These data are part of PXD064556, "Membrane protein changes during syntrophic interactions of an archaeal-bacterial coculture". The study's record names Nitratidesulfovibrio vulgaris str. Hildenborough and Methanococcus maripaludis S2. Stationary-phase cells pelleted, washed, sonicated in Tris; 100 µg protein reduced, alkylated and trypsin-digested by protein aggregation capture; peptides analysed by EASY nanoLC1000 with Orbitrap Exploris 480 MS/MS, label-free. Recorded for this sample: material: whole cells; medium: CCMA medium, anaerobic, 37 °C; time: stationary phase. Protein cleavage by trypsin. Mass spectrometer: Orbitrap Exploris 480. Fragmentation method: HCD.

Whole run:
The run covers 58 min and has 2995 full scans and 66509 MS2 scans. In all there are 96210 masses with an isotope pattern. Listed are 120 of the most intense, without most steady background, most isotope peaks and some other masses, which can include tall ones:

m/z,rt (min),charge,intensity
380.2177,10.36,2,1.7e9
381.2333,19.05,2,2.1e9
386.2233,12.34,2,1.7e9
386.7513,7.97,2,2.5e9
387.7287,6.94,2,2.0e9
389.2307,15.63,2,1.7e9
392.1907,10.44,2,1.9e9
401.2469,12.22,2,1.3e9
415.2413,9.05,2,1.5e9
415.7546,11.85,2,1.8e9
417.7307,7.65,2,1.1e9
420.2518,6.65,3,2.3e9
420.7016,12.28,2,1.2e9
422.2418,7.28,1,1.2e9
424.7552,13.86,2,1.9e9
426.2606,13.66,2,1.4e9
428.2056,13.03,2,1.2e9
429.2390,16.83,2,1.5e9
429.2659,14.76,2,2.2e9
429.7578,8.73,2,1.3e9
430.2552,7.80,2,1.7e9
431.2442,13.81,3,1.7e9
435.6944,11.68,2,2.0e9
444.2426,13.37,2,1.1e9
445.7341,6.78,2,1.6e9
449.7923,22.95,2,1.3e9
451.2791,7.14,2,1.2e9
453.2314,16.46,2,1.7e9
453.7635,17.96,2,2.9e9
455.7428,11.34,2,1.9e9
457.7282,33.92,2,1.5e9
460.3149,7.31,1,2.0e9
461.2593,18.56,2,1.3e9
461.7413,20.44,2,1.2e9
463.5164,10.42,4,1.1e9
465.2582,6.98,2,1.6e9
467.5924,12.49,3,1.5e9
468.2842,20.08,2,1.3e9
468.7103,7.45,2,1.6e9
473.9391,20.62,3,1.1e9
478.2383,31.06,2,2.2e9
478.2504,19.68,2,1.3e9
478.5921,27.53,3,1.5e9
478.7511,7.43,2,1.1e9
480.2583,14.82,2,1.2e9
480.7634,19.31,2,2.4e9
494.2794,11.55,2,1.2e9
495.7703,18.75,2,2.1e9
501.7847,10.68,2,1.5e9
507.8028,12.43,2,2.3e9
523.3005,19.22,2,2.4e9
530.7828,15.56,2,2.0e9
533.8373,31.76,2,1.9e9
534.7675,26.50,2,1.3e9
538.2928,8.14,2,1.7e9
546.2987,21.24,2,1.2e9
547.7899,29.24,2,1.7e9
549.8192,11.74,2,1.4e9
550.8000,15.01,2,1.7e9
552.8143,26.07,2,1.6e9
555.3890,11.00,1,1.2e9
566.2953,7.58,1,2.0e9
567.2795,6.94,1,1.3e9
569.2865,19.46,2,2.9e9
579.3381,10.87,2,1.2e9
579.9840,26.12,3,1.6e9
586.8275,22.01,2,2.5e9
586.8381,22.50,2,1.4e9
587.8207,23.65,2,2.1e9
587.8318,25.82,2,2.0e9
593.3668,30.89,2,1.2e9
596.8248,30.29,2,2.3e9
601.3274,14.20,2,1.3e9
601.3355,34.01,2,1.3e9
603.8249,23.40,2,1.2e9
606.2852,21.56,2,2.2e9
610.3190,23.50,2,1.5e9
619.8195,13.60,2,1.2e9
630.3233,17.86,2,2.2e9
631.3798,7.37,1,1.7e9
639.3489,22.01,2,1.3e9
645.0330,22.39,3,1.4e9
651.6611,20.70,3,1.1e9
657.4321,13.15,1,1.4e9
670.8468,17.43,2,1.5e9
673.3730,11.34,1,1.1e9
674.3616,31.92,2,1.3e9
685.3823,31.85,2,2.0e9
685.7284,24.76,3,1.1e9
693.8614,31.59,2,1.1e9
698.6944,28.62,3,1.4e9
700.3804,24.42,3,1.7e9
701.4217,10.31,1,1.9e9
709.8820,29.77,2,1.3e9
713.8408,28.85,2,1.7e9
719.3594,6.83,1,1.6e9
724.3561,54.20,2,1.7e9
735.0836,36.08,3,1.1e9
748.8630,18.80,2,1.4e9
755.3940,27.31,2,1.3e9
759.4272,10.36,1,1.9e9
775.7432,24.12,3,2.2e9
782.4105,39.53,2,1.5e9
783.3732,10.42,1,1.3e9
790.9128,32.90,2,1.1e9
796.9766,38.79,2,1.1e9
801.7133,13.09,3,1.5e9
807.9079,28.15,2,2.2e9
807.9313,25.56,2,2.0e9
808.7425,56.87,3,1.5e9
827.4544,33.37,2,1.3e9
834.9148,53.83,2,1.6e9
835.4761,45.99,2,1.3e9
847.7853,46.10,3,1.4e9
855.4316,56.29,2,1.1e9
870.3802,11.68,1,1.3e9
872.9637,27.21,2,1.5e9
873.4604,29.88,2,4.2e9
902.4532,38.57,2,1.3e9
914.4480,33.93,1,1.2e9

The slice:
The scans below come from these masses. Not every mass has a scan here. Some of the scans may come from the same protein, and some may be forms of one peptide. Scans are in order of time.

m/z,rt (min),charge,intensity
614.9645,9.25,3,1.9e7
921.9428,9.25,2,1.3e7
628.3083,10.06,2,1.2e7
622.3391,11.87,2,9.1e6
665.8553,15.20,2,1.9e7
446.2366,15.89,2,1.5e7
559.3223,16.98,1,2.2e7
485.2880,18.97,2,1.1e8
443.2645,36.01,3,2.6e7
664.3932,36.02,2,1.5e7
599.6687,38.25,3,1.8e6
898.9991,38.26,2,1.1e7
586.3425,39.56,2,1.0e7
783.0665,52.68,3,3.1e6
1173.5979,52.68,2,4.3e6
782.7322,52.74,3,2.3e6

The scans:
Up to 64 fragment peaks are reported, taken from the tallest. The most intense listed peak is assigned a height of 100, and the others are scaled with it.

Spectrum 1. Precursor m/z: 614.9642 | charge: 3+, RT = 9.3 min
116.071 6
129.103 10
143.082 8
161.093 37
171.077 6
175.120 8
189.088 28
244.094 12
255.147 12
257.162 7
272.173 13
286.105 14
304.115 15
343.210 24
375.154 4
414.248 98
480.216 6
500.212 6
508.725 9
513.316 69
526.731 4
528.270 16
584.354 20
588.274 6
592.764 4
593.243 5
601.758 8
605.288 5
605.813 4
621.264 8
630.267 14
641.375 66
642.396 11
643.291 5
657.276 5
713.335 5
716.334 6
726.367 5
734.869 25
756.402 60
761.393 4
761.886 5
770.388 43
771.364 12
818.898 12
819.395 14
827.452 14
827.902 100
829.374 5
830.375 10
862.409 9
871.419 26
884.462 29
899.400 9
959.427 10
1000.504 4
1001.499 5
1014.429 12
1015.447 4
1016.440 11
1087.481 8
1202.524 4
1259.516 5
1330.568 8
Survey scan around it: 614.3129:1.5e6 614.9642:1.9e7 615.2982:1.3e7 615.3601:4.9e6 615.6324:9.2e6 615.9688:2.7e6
Best hit: TSDAGRQNEGADGAVAAPR
How sure: 99%
Labelled peaks: {"827.902": "y17^2", "414.248": "y4", "513.316": "y5", "641.375": "y7", "756.402": "y8", "770.388": "y16^2", "161.093": "a2", "884.462": "y10", "189.088": "b2", "871.419": "y18^2", "734.869": "y15^2", "343.210": "y3", "584.354": "y6", "304.115": "b3", "819.395": "y17-NH3^2", "286.105": "b3-H2O", "630.267": "b13^2", "272.173": "y2", "244.094": "int(NE)", "255.147": "y2-NH3", "818.898": "y17-H2O^2", "1016.440": "b10", "830.375": "b8", "959.427": "b9", "508.725": "b10^2", "862.409": "y18-H2O^2", "621.264": "b13-H2O^2", "143.082": "int(AA)", "601.758": "b12^2", "1330.568": "b14", "175.120": "y1", "1087.481": "b11", "257.162": "y5^2", "480.216": "b9^2", "500.212": "b10-NH3^2", "171.077": "b2-H2O", "588.274": "b6", "716.334": "b7", "657.276": "b14-NH3^2", "593.243": "b12-NH3^2", "375.154": "b4"}

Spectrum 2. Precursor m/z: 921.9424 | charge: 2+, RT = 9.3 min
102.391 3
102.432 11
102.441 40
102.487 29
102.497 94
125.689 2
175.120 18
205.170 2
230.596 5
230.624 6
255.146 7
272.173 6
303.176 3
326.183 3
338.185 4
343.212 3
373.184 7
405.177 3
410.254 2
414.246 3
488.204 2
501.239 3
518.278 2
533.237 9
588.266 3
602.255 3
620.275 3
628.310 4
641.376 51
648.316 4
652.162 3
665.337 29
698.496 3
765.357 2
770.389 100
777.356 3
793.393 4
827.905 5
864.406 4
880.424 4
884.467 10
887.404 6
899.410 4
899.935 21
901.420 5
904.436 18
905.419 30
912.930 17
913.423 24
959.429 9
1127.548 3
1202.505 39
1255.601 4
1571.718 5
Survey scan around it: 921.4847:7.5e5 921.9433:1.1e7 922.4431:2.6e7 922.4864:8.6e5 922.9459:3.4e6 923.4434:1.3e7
The same neutral mass as scan 1, in a different charge state and at about the same time. Recurring here: scan 1's y1, y2, y3, y4, y7, y10, y16^2 and y17^2.
Best hit: TSDAGRQNEGADGAVAAPR
How sure: 99%
Labelled peaks: {"770.389": "y16^2", "641.376": "y7", "1202.505": "b12", "913.423": "precursor-NH3^2", "175.120": "y1", "912.930": "precursor-H2O^2", "884.467": "y10", "959.429": "b9", "255.146": "y2-NH3", "272.173": "y2", "1571.718": "b17", "827.905": "y17^2", "628.310": "y13^2", "1255.601": "y13", "343.212": "y3", "414.246": "y4", "1127.548": "y12", "777.356": "b17-H2O^2", "326.183": "y3-NH3"}

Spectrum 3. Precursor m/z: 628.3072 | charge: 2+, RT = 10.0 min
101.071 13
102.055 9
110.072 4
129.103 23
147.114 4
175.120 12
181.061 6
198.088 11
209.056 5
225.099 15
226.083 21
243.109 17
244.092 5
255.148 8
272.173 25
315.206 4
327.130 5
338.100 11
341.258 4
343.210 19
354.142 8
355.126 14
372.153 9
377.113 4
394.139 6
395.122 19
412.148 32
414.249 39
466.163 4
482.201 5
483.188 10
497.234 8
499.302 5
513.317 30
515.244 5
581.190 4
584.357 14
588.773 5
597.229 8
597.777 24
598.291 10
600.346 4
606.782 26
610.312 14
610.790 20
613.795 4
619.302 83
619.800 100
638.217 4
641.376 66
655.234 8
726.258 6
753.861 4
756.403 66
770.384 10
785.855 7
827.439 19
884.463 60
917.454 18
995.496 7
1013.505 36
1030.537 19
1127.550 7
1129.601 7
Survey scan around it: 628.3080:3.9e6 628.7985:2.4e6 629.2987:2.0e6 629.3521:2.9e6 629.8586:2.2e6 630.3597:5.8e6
Compared with scan 2, this peptide measures about 587.27 Da lighter. The peaks in common include that scan's y1, y2, y3, y4, y7, y10 and y12. Shifted by that mass: scan 2's b9 to 372.153 (b3 here).
Best hit: QNEGADGAVAAPR
How sure: 99%
Labelled peaks: {"619.800": "precursor-NH3^2", "619.302": "precursor-H2O^2", "756.403": "y8", "641.376": "y7", "884.463": "y10", "414.249": "y4", "1013.505": "y11", "412.148": "b4-NH3", "513.317": "y5", "272.173": "y2", "226.083": "b2-NH3", "827.439": "y9", "343.210": "y3", "243.109": "b2", "225.099": "b2-H2O", "355.126": "b3-NH3", "584.357": "y6", "101.071": "a1", "175.120": "y1", "483.188": "b5-NH3", "102.055": "immonium E", "372.153": "b3", "255.148": "y2-NH3", "597.229": "b6-H2O", "354.142": "b3-H2O", "655.234": "b7-NH3", "995.496": "y11-H2O", "1127.550": "y12", "244.092": "int(NE)", "482.201": "b5-H2O"}

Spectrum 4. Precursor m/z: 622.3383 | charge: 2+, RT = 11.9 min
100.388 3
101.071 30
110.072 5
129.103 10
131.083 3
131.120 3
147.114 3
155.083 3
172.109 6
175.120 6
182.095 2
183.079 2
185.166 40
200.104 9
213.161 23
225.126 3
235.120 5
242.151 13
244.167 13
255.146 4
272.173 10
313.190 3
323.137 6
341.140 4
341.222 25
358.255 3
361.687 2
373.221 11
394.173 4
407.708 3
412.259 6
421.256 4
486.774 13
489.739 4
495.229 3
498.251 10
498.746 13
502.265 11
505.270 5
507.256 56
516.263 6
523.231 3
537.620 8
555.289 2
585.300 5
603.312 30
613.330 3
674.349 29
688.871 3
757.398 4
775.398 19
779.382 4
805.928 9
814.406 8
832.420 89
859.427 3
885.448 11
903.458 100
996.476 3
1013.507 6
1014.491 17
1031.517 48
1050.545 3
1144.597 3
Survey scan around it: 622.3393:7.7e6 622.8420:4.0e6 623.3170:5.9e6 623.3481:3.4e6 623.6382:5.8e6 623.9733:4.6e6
Best hit: VLQAGTATETPR
How sure: 99%
Labelled peaks: {"903.458": "y9", "832.420": "y8", "507.256": "y10-H2O^2", "1031.517": "y10", "185.166": "a2", "101.071": "immonium Q", "603.312": "y5", "674.349": "y6", "341.222": "b3", "213.161": "b2", "775.398": "y7", "1014.491": "y10-NH3", "242.151": "int(LQ)", "885.448": "y9-H2O", "373.221": "y3", "502.265": "y4", "272.173": "y2", "200.104": "int(QA)", "814.406": "y8-H2O", "172.109": "int(QA-CO)", "1013.507": "y10-H2O", "516.263": "y10^2", "412.259": "b4", "175.120": "y1", "585.300": "y5-H2O", "255.146": "y2-NH3", "407.708": "y8-H2O^2", "613.330": "precursor-H2O^2", "313.190": "int(LQA)", "1144.597": "y11"}

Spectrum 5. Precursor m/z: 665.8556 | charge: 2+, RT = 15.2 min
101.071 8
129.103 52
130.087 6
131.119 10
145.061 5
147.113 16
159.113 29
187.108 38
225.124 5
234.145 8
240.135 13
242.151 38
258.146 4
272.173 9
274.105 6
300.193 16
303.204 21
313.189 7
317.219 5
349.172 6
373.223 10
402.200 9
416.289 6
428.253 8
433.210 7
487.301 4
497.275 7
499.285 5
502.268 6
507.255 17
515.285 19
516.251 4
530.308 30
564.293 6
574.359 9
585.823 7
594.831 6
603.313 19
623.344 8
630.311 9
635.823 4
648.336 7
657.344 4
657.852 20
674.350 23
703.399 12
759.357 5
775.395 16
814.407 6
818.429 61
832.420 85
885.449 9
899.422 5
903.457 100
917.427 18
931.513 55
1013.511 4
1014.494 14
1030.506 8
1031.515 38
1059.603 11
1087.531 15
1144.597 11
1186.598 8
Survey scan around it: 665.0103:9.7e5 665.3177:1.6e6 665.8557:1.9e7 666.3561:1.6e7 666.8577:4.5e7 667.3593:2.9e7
Compared with scan 4, the neutral mass is about 87.03 Da heavier. Recurring here: scan 4's y4, y5, y6, y7, y8, y9, y10 and y11. Moved by the same mass: scan 4's b2 to 300.193 (b3 here), b3 to 428.253 (b4 here), b4 to 499.285 (b5 here).
Best hit: SVLQAGTATETPR
How sure: 99%
Labelled peaks: {"903.457": "y9", "832.420": "y8", "242.151": "int(LQ)", "1031.515": "y10", "187.108": "b2", "159.113": "a2", "674.350": "y6", "603.313": "y5", "507.255": "y10-H2O^2", "300.193": "b3", "775.395": "y7", "1014.494": "y10-NH3", "1144.597": "y11", "373.223": "y3", "272.173": "y2", "885.449": "y9-H2O", "428.253": "b4", "101.071": "immonium Q", "313.189": "int(LQA)", "502.268": "y4", "814.407": "y8-H2O", "564.293": "y11-NH3^2", "499.285": "b5", "1013.511": "y10-H2O"}

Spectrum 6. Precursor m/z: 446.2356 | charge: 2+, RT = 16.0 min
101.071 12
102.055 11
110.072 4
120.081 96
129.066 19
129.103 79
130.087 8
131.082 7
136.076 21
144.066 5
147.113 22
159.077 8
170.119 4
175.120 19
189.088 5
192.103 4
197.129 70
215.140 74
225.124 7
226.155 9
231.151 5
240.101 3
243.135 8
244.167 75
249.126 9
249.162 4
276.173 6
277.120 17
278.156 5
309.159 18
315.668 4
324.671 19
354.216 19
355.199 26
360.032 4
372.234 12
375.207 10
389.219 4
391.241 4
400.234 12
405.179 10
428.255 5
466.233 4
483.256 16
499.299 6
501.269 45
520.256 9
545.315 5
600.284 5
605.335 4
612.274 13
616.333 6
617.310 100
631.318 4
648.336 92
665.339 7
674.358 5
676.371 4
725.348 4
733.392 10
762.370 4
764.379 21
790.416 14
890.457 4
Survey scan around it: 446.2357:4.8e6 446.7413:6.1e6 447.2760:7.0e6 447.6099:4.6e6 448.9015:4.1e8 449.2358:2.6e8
Best hit: TGGADVLMK
How sure: 90%
Close rivals: EIFEQPK with an M+1 precursor (5%)
The evidence is split between these peptides.
Labelled peaks (best match): {"129.103": "y1-H2O", "147.113": "y1", "790.416": "y8", "733.392": "y7", "159.077": "b2", "130.087": "y1-NH3", "131.082": "a2", "278.156": "y2", "605.335": "y5", "676.371": "y6", "391.241": "y3"}

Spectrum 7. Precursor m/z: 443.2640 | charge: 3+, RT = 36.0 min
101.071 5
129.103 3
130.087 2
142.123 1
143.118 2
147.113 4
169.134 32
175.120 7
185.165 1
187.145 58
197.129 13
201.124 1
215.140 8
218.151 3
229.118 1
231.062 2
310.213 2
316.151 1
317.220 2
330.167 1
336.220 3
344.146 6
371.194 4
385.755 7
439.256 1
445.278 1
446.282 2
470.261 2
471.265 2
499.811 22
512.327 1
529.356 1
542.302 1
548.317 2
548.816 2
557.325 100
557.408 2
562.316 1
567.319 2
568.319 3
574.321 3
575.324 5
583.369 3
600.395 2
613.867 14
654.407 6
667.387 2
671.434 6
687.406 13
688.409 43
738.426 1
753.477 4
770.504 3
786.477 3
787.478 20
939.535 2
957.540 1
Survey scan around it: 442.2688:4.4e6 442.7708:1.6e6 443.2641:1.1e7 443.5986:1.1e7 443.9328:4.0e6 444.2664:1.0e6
Best hit: TLDDIVAAVVRR
How sure: 99%
Labelled peaks: {"557.325": "y10^2", "187.145": "a2", "499.811": "y9^2", "613.867": "y11^2", "197.129": "b2-H2O", "215.140": "b2", "385.755": "y7^2", "175.120": "y1", "654.407": "y6-NH3", "344.146": "int(LDD)", "671.434": "y6", "753.477": "y7-NH3", "770.504": "y7", "583.369": "y5-NH3", "336.220": "y6^2", "548.816": "y10-NH3^2", "600.395": "y5", "548.317": "y10-H2O^2", "231.062": "int(DD)", "201.124": "int(LD-CO)", "229.118": "int(LD)", "529.356": "y4", "330.167": "b3", "512.327": "y4-NH3"}

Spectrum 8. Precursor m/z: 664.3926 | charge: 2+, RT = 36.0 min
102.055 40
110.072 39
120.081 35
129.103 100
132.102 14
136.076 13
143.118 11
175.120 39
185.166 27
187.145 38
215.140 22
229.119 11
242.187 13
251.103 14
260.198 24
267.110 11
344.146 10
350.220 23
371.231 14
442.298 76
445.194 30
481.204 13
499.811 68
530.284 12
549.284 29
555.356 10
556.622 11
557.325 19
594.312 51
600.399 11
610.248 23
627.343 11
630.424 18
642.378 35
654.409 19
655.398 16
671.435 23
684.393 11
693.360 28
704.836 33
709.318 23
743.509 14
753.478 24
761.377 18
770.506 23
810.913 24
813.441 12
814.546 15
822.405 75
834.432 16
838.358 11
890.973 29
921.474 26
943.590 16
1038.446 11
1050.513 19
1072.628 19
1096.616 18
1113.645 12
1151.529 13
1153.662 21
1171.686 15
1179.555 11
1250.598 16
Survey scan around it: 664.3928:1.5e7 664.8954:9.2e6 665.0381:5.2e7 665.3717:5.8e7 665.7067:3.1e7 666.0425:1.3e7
The same neutral mass as scan 7, at another charge and at about the same time. Shared peaks include that scan's b2, y1, y5, y6, y7, y9^2 and y10^2.
Best hit: TLDDIVAAVVRR
How sure: 99%
Labelled peaks: {"442.298": "y8^2", "499.811": "y9^2", "175.120": "y1", "187.145": "a2", "445.194": "b4", "753.478": "y7-NH3", "671.435": "y6", "770.506": "y7", "215.140": "b2", "1153.662": "b11", "654.409": "y6-NH3", "557.325": "y10^2", "1096.616": "y10-NH3", "1113.645": "y10", "600.399": "y5", "344.146": "int(LDD)"}
Looks chimeric with: IVHEDVEVEEALKEIKI (3+), giving y1 132.102, y2 260.198, b3 350.220, y5 630.424, b6 693.360, y6 743.509, y7 814.546, b7 822.405, b8 921.474, y8 943.590, b9 1050.513, y9 1072.628, b10 1179.555, b11 1250.598

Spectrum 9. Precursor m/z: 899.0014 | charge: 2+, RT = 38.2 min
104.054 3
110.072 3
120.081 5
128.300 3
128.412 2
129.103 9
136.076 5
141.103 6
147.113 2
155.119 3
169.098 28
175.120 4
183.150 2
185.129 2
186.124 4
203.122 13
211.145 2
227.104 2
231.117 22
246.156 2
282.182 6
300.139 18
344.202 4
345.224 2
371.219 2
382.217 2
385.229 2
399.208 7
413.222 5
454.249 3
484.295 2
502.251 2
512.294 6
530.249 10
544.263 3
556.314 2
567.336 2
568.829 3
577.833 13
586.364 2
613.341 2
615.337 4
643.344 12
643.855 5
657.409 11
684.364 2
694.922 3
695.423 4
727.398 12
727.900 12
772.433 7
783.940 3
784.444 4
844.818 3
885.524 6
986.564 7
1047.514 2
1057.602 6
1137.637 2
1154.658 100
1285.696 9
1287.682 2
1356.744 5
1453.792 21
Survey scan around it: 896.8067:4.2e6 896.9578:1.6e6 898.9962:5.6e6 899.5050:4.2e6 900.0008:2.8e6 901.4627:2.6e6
Best hit: VMLPAMPATLDAQIVAR
How sure: 99%
Labelled peaks: {"1154.658": "y11", "169.098": "int(PA)", "231.117": "b2", "1453.792": "y14", "300.139": "int(PAM)", "577.833": "y11^2", "203.122": "a2", "643.344": "y12^2", "727.900": "y14^2 isotope", "727.398": "y14^2", "657.409": "y6", "1285.696": "y12", "986.564": "y9", "772.433": "y7", "512.294": "b5", "1057.602": "y10", "141.103": "int(PA-CO)", "282.182": "int(LPA)", "885.524": "y8", "413.222": "int(MLPA)", "1356.744": "y13", "344.202": "b3", "175.120": "y1", "784.444": "y15^2 isotope", "783.940": "y15^2", "104.054": "immonium M", "568.829": "y11-H2O^2", "1137.637": "y11-NH3", "484.295": "a5", "211.145": "int(LP)", "586.364": "y5", "345.224": "y3", "183.150": "int(LP-CO)", "246.156": "y2"}

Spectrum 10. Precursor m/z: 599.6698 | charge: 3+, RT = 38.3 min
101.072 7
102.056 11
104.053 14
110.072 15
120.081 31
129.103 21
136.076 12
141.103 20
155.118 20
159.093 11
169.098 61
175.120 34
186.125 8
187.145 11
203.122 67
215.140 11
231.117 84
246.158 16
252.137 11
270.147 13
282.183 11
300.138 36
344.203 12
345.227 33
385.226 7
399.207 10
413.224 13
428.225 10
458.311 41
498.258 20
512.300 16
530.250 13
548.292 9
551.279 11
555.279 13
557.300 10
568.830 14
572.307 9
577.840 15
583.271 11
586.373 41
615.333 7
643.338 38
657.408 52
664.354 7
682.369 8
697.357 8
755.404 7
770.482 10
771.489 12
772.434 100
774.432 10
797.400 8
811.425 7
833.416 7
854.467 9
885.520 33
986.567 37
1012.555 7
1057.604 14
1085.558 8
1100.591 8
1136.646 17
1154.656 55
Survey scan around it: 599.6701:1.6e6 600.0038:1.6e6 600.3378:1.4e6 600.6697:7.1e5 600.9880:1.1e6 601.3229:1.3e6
The same neutral mass as scan 9, at another charge and at about the same time. The peaks in common include scan 9's y3, y5, y6, y7, y8, y9, y10 and y11.
Best hit: VMLPAMPATLDAQIVAR
How sure: 99%
Labelled peaks: {"772.434": "y7", "231.117": "b2", "203.122": "a2", "169.098": "int(PA)", "1154.656": "y11", "657.408": "y6", "458.311": "y4", "586.373": "y5", "643.338": "b6", "986.567": "y9", "300.138": "int(PAM)", "175.120": "y1", "885.520": "y8", "345.227": "y3", "498.258": "int(PATLD)", "141.103": "int(PA-CO)", "1136.646": "y11-H2O", "246.158": "y2", "1057.604": "y10", "568.830": "y11-H2O^2", "104.053": "immonium M", "413.224": "int(MLPA)", "270.147": "int(PAT)", "344.203": "b3", "282.183": "int(LPA)", "252.137": "int(PAT-H2O)", "215.140": "int(TL)", "187.145": "int(TL-CO)", "101.072": "immonium Q", "755.404": "y7-NH3", "811.425": "b8"}

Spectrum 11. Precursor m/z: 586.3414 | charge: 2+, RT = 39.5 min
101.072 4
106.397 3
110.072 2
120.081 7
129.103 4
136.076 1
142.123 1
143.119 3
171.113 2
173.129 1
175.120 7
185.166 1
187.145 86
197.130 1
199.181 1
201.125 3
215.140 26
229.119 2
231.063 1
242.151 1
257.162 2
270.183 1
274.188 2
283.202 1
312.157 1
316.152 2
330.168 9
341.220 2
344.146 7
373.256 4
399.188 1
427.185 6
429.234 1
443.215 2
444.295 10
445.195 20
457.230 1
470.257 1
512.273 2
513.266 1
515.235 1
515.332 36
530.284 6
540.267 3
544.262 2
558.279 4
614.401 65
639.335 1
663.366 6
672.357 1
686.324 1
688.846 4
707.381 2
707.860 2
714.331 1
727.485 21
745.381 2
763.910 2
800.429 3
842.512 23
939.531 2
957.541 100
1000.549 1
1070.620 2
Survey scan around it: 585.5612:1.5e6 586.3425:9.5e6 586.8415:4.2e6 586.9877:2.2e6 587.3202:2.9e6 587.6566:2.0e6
Compared with scan 7, this peptide measures about 156.10 Da lighter. Shared peaks include that scan's b2, b3 and y1. Moved by the same mass: scan 7's y4 to 373.256 (y3 here), y5 to 444.295 (y4 here), y6 to 515.332 (y5 here), y7 to 614.401 (y6 here).
Best hit: TLDDIVAAVVR
How sure: 99%
Labelled peaks: {"957.541": "y9", "187.145": "a2", "614.401": "y6", "515.332": "y5", "215.140": "b2", "842.512": "y8", "727.485": "y7", "445.195": "b4", "444.295": "y4", "330.168": "b3", "344.146": "int(LDD)", "175.120": "y1", "530.284": "a5", "427.185": "b4-H2O", "558.279": "b5", "373.256": "y3", "201.125": "int(LD-CO)", "540.267": "b5-H2O", "274.188": "y2", "939.531": "y9-H2O", "1070.620": "y10", "229.119": "int(LD)", "257.162": "y2-NH3", "443.215": "int(DDIV)", "341.220": "int(VAAV)", "457.230": "int(LDDI)", "312.157": "b3-H2O", "231.063": "int(DD)", "639.335": "b6-H2O", "197.130": "b2-H2O", "242.151": "int(VAA)"}
Looks chimeric with: LGVIGGFDSLHPFIMR (3+), giving b2 171.113, b3 270.183, y5 663.366, y6 800.429, y8 1000.549

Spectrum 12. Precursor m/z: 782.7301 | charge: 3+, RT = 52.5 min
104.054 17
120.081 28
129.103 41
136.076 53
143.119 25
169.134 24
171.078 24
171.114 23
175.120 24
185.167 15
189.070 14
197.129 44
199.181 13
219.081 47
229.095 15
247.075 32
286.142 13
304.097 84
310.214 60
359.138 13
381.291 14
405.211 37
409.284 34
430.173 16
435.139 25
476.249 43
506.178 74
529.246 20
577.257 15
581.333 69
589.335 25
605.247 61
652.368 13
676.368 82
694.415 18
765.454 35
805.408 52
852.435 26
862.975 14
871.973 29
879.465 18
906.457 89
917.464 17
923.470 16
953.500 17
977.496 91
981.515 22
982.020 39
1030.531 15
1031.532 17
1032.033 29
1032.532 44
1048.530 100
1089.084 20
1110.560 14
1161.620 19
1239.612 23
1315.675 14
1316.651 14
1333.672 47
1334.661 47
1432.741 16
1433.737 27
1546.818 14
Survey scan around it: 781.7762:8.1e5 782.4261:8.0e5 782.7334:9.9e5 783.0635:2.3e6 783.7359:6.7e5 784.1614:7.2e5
Best hit: DMGMAVPVLVGDIAATESIATER
How sure: 99%
Labelled peaks: {"1048.530": "y10", "977.496": "y9", "906.457": "y8", "304.097": "b3", "676.368": "y6", "506.178": "b5", "581.333": "int(PVLVGD)", "605.247": "b6", "310.214": "int(PVL)", "805.408": "y7", "219.081": "a2", "1333.672": "y13", "197.129": "int(VP)", "476.249": "y4", "405.211": "y3", "409.284": "int(VPVL)", "247.075": "b2", "1433.737": "y14 isotope", "435.139": "b4", "143.119": "int(AV-CO)", "589.335": "y5", "175.120": "y1", "169.134": "int(VP-CO)", "171.114": "int(AV)", "1161.620": "y11", "104.054": "immonium M", "1031.532": "y10-H2O isotope", "1432.741": "y14", "1030.531": "y10-H2O", "1316.651": "y13-NH3", "189.070": "int(MG)", "286.142": "int(GDI)"}

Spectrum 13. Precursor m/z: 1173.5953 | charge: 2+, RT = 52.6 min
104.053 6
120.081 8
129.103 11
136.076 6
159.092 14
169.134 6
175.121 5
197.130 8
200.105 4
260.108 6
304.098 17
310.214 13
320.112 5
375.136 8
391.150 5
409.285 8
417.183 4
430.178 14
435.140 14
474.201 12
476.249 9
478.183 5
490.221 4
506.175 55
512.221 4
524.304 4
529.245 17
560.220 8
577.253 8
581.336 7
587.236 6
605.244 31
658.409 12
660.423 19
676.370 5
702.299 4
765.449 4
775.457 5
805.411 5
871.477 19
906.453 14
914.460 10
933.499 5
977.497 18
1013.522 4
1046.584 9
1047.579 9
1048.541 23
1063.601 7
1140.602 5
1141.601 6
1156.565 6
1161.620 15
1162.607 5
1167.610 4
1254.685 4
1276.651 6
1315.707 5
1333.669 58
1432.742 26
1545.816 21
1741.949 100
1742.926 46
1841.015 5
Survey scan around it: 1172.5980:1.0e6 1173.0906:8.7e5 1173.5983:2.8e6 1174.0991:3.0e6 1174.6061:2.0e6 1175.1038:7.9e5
Same neutral mass as scan 12, in a different charge state and at about the same time. Recurring here: scan 12's y6, y7, y8, y9, y10, y11, y13 and y14.
Best hit: DMGMAVPVLVGDIAATESIATER
How sure: 99%
Labelled peaks: {"1741.949": "y17", "1333.669": "y13", "506.175": "b5", "605.244": "b6", "1432.742": "y14", "1048.541": "y10", "1545.816": "y15", "871.477": "y17^2", "977.497": "y9", "304.098": "b3", "1161.620": "y11", "435.140": "b4", "906.453": "y8", "310.214": "int(PVL)", "914.460": "b9", "476.249": "y4", "197.130": "int(VP)", "577.253": "a6", "409.285": "int(VPVL)", "581.336": "int(PVLVGD)", "1276.651": "y12", "104.053": "immonium M", "169.134": "int(VP-CO)", "260.108": "int(GMA)", "587.236": "b6-H2O", "805.411": "y7", "1841.015": "y18", "391.150": "int(MGMA)", "676.370": "y6", "478.183": "a5", "320.112": "int(MGM)", "175.121": "y1", "1013.522": "b10", "702.299": "b7"}

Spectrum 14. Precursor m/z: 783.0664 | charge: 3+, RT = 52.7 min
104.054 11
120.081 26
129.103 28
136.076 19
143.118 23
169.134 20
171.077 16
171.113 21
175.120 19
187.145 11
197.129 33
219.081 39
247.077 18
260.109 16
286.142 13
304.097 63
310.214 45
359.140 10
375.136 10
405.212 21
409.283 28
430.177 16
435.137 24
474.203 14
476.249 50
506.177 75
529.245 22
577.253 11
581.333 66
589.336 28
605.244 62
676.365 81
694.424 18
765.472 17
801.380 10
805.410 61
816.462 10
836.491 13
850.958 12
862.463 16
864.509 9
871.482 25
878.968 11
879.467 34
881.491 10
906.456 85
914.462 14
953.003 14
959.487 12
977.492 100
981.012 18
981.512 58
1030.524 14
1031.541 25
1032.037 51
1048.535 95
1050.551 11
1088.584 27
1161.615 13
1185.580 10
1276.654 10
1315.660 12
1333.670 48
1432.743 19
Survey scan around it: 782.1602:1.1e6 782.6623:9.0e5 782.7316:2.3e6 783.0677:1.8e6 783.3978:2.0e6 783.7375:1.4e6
Best hit: DMGMAVPVLVGDIAATESIATER with an M+1 precursor
How sure: 99%
Labelled peaks: {"977.492": "y9", "1048.535": "y10", "906.456": "y8", "676.365": "y6", "506.177": "b5", "581.333": "int(PVLVGD)", "304.097": "b3", "605.244": "b6", "805.410": "y7", "476.249": "y4", "1333.670": "y13", "310.214": "int(PVL)", "219.081": "a2", "197.129": "int(VP)", "589.336": "y5", "409.283": "int(VPVL)", "871.482": "y17^2", "435.137": "b4", "143.118": "int(AV-CO)", "171.113": "int(AV)", "405.212": "y3", "169.134": "int(VP-CO)", "175.120": "y1", "1432.743": "y14", "247.077": "b2", "862.463": "y17-H2O^2", "260.109": "int(GMA)", "1030.524": "y10-H2O", "914.462": "b9", "286.142": "int(GDI)", "1161.615": "y11", "1315.660": "y13-H2O", "959.487": "y9-H2O", "104.054": "immonium M", "1050.551": "y21^2", "577.253": "a6", "1185.580": "b12", "801.380": "b8", "1276.654": "y12"}

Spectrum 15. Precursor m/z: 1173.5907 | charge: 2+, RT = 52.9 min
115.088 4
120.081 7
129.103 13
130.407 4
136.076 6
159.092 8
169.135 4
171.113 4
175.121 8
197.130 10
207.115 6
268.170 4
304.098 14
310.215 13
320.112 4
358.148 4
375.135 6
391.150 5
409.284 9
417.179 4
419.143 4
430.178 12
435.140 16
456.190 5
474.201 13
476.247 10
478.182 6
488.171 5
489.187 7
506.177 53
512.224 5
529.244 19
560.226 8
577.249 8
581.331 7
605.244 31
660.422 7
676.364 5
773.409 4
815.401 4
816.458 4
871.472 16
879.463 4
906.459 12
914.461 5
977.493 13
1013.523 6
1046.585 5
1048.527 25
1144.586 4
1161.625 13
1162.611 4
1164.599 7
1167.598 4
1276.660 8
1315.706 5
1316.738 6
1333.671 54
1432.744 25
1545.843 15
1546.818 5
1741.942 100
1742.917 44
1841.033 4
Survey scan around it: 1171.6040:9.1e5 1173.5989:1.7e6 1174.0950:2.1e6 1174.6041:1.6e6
Same neutral mass as scan 12, at another charge and at about the same time. Recurring here: scan 12's y4, y6, y8, y9, y10, y11, y13 and y14.
Best hit: DMGMAVPVLVGDIAATESIATER
How sure: 99%
Labelled peaks: {"1741.942": "y17", "1333.671": "y13", "506.177": "b5", "605.244": "b6", "1048.527": "y10", "1432.744": "y14", "871.472": "y17^2", "435.140": "b4", "1545.843": "y15", "304.098": "b3", "977.493": "y9", "310.215": "int(PVL)", "1161.625": "y11", "906.459": "y8", "197.130": "int(VP)", "476.247": "y4", "409.284": "int(VPVL)", "1276.660": "y12", "577.249": "a6", "175.121": "y1", "1164.599": "precursor-H2O^2", "581.331": "int(PVLVGD)", "1013.523": "b10", "478.182": "a5", "676.364": "y6", "391.150": "int(MGMA)", "488.171": "b5-H2O", "914.461": "b9", "169.135": "int(VP-CO)", "1841.033": "y18", "1144.586": "y11-NH3", "773.409": "y15^2", "320.112": "int(MGM)", "171.113": "int(AV)", "268.170": "int(AVP)"}

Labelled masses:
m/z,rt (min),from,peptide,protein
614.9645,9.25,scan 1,TSDAGRQNEGADGAVAAPR,ptB
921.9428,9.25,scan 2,TSDAGRQNEGADGAVAAPR,ptB
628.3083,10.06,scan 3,QNEGADGAVAAPR,ptB
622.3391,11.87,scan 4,VLQAGTATETPR,ptB
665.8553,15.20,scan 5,SVLQAGTATETPR,ptB
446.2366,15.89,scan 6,TGGADVLMK,ptB
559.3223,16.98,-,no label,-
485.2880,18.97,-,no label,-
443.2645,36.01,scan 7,TLDDIVAAVVRR,ptB
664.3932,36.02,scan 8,TLDDIVAAVVRR,ptB
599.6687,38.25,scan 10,VMLPAMPATLDAQIVAR,ptB
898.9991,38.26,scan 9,VMLPAMPATLDAQIVAR,ptB
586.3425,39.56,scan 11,TLDDIVAAVVR,ptB
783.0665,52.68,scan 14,DMGMAVPVLVGDIAATESIATER with an M+1 precursor,ptB
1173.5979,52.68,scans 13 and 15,DMGMAVPVLVGDIAATESIATER,ptB
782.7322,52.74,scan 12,DMGMAVPVLVGDIAATESIATER,ptB

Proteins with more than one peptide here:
- Scans 1, 2, 3, 4, 5, 6, 7, 8, 9, 10, 11, 12, 13, 14 and 15: 9 peptides of Phosphotransbutyrylase (ptB, Q72EF1, Nitratidesulfovibrio vulgaris). These scans cover residues 2-45, 70-92, 120-128 and 222-238 of its 343 residues.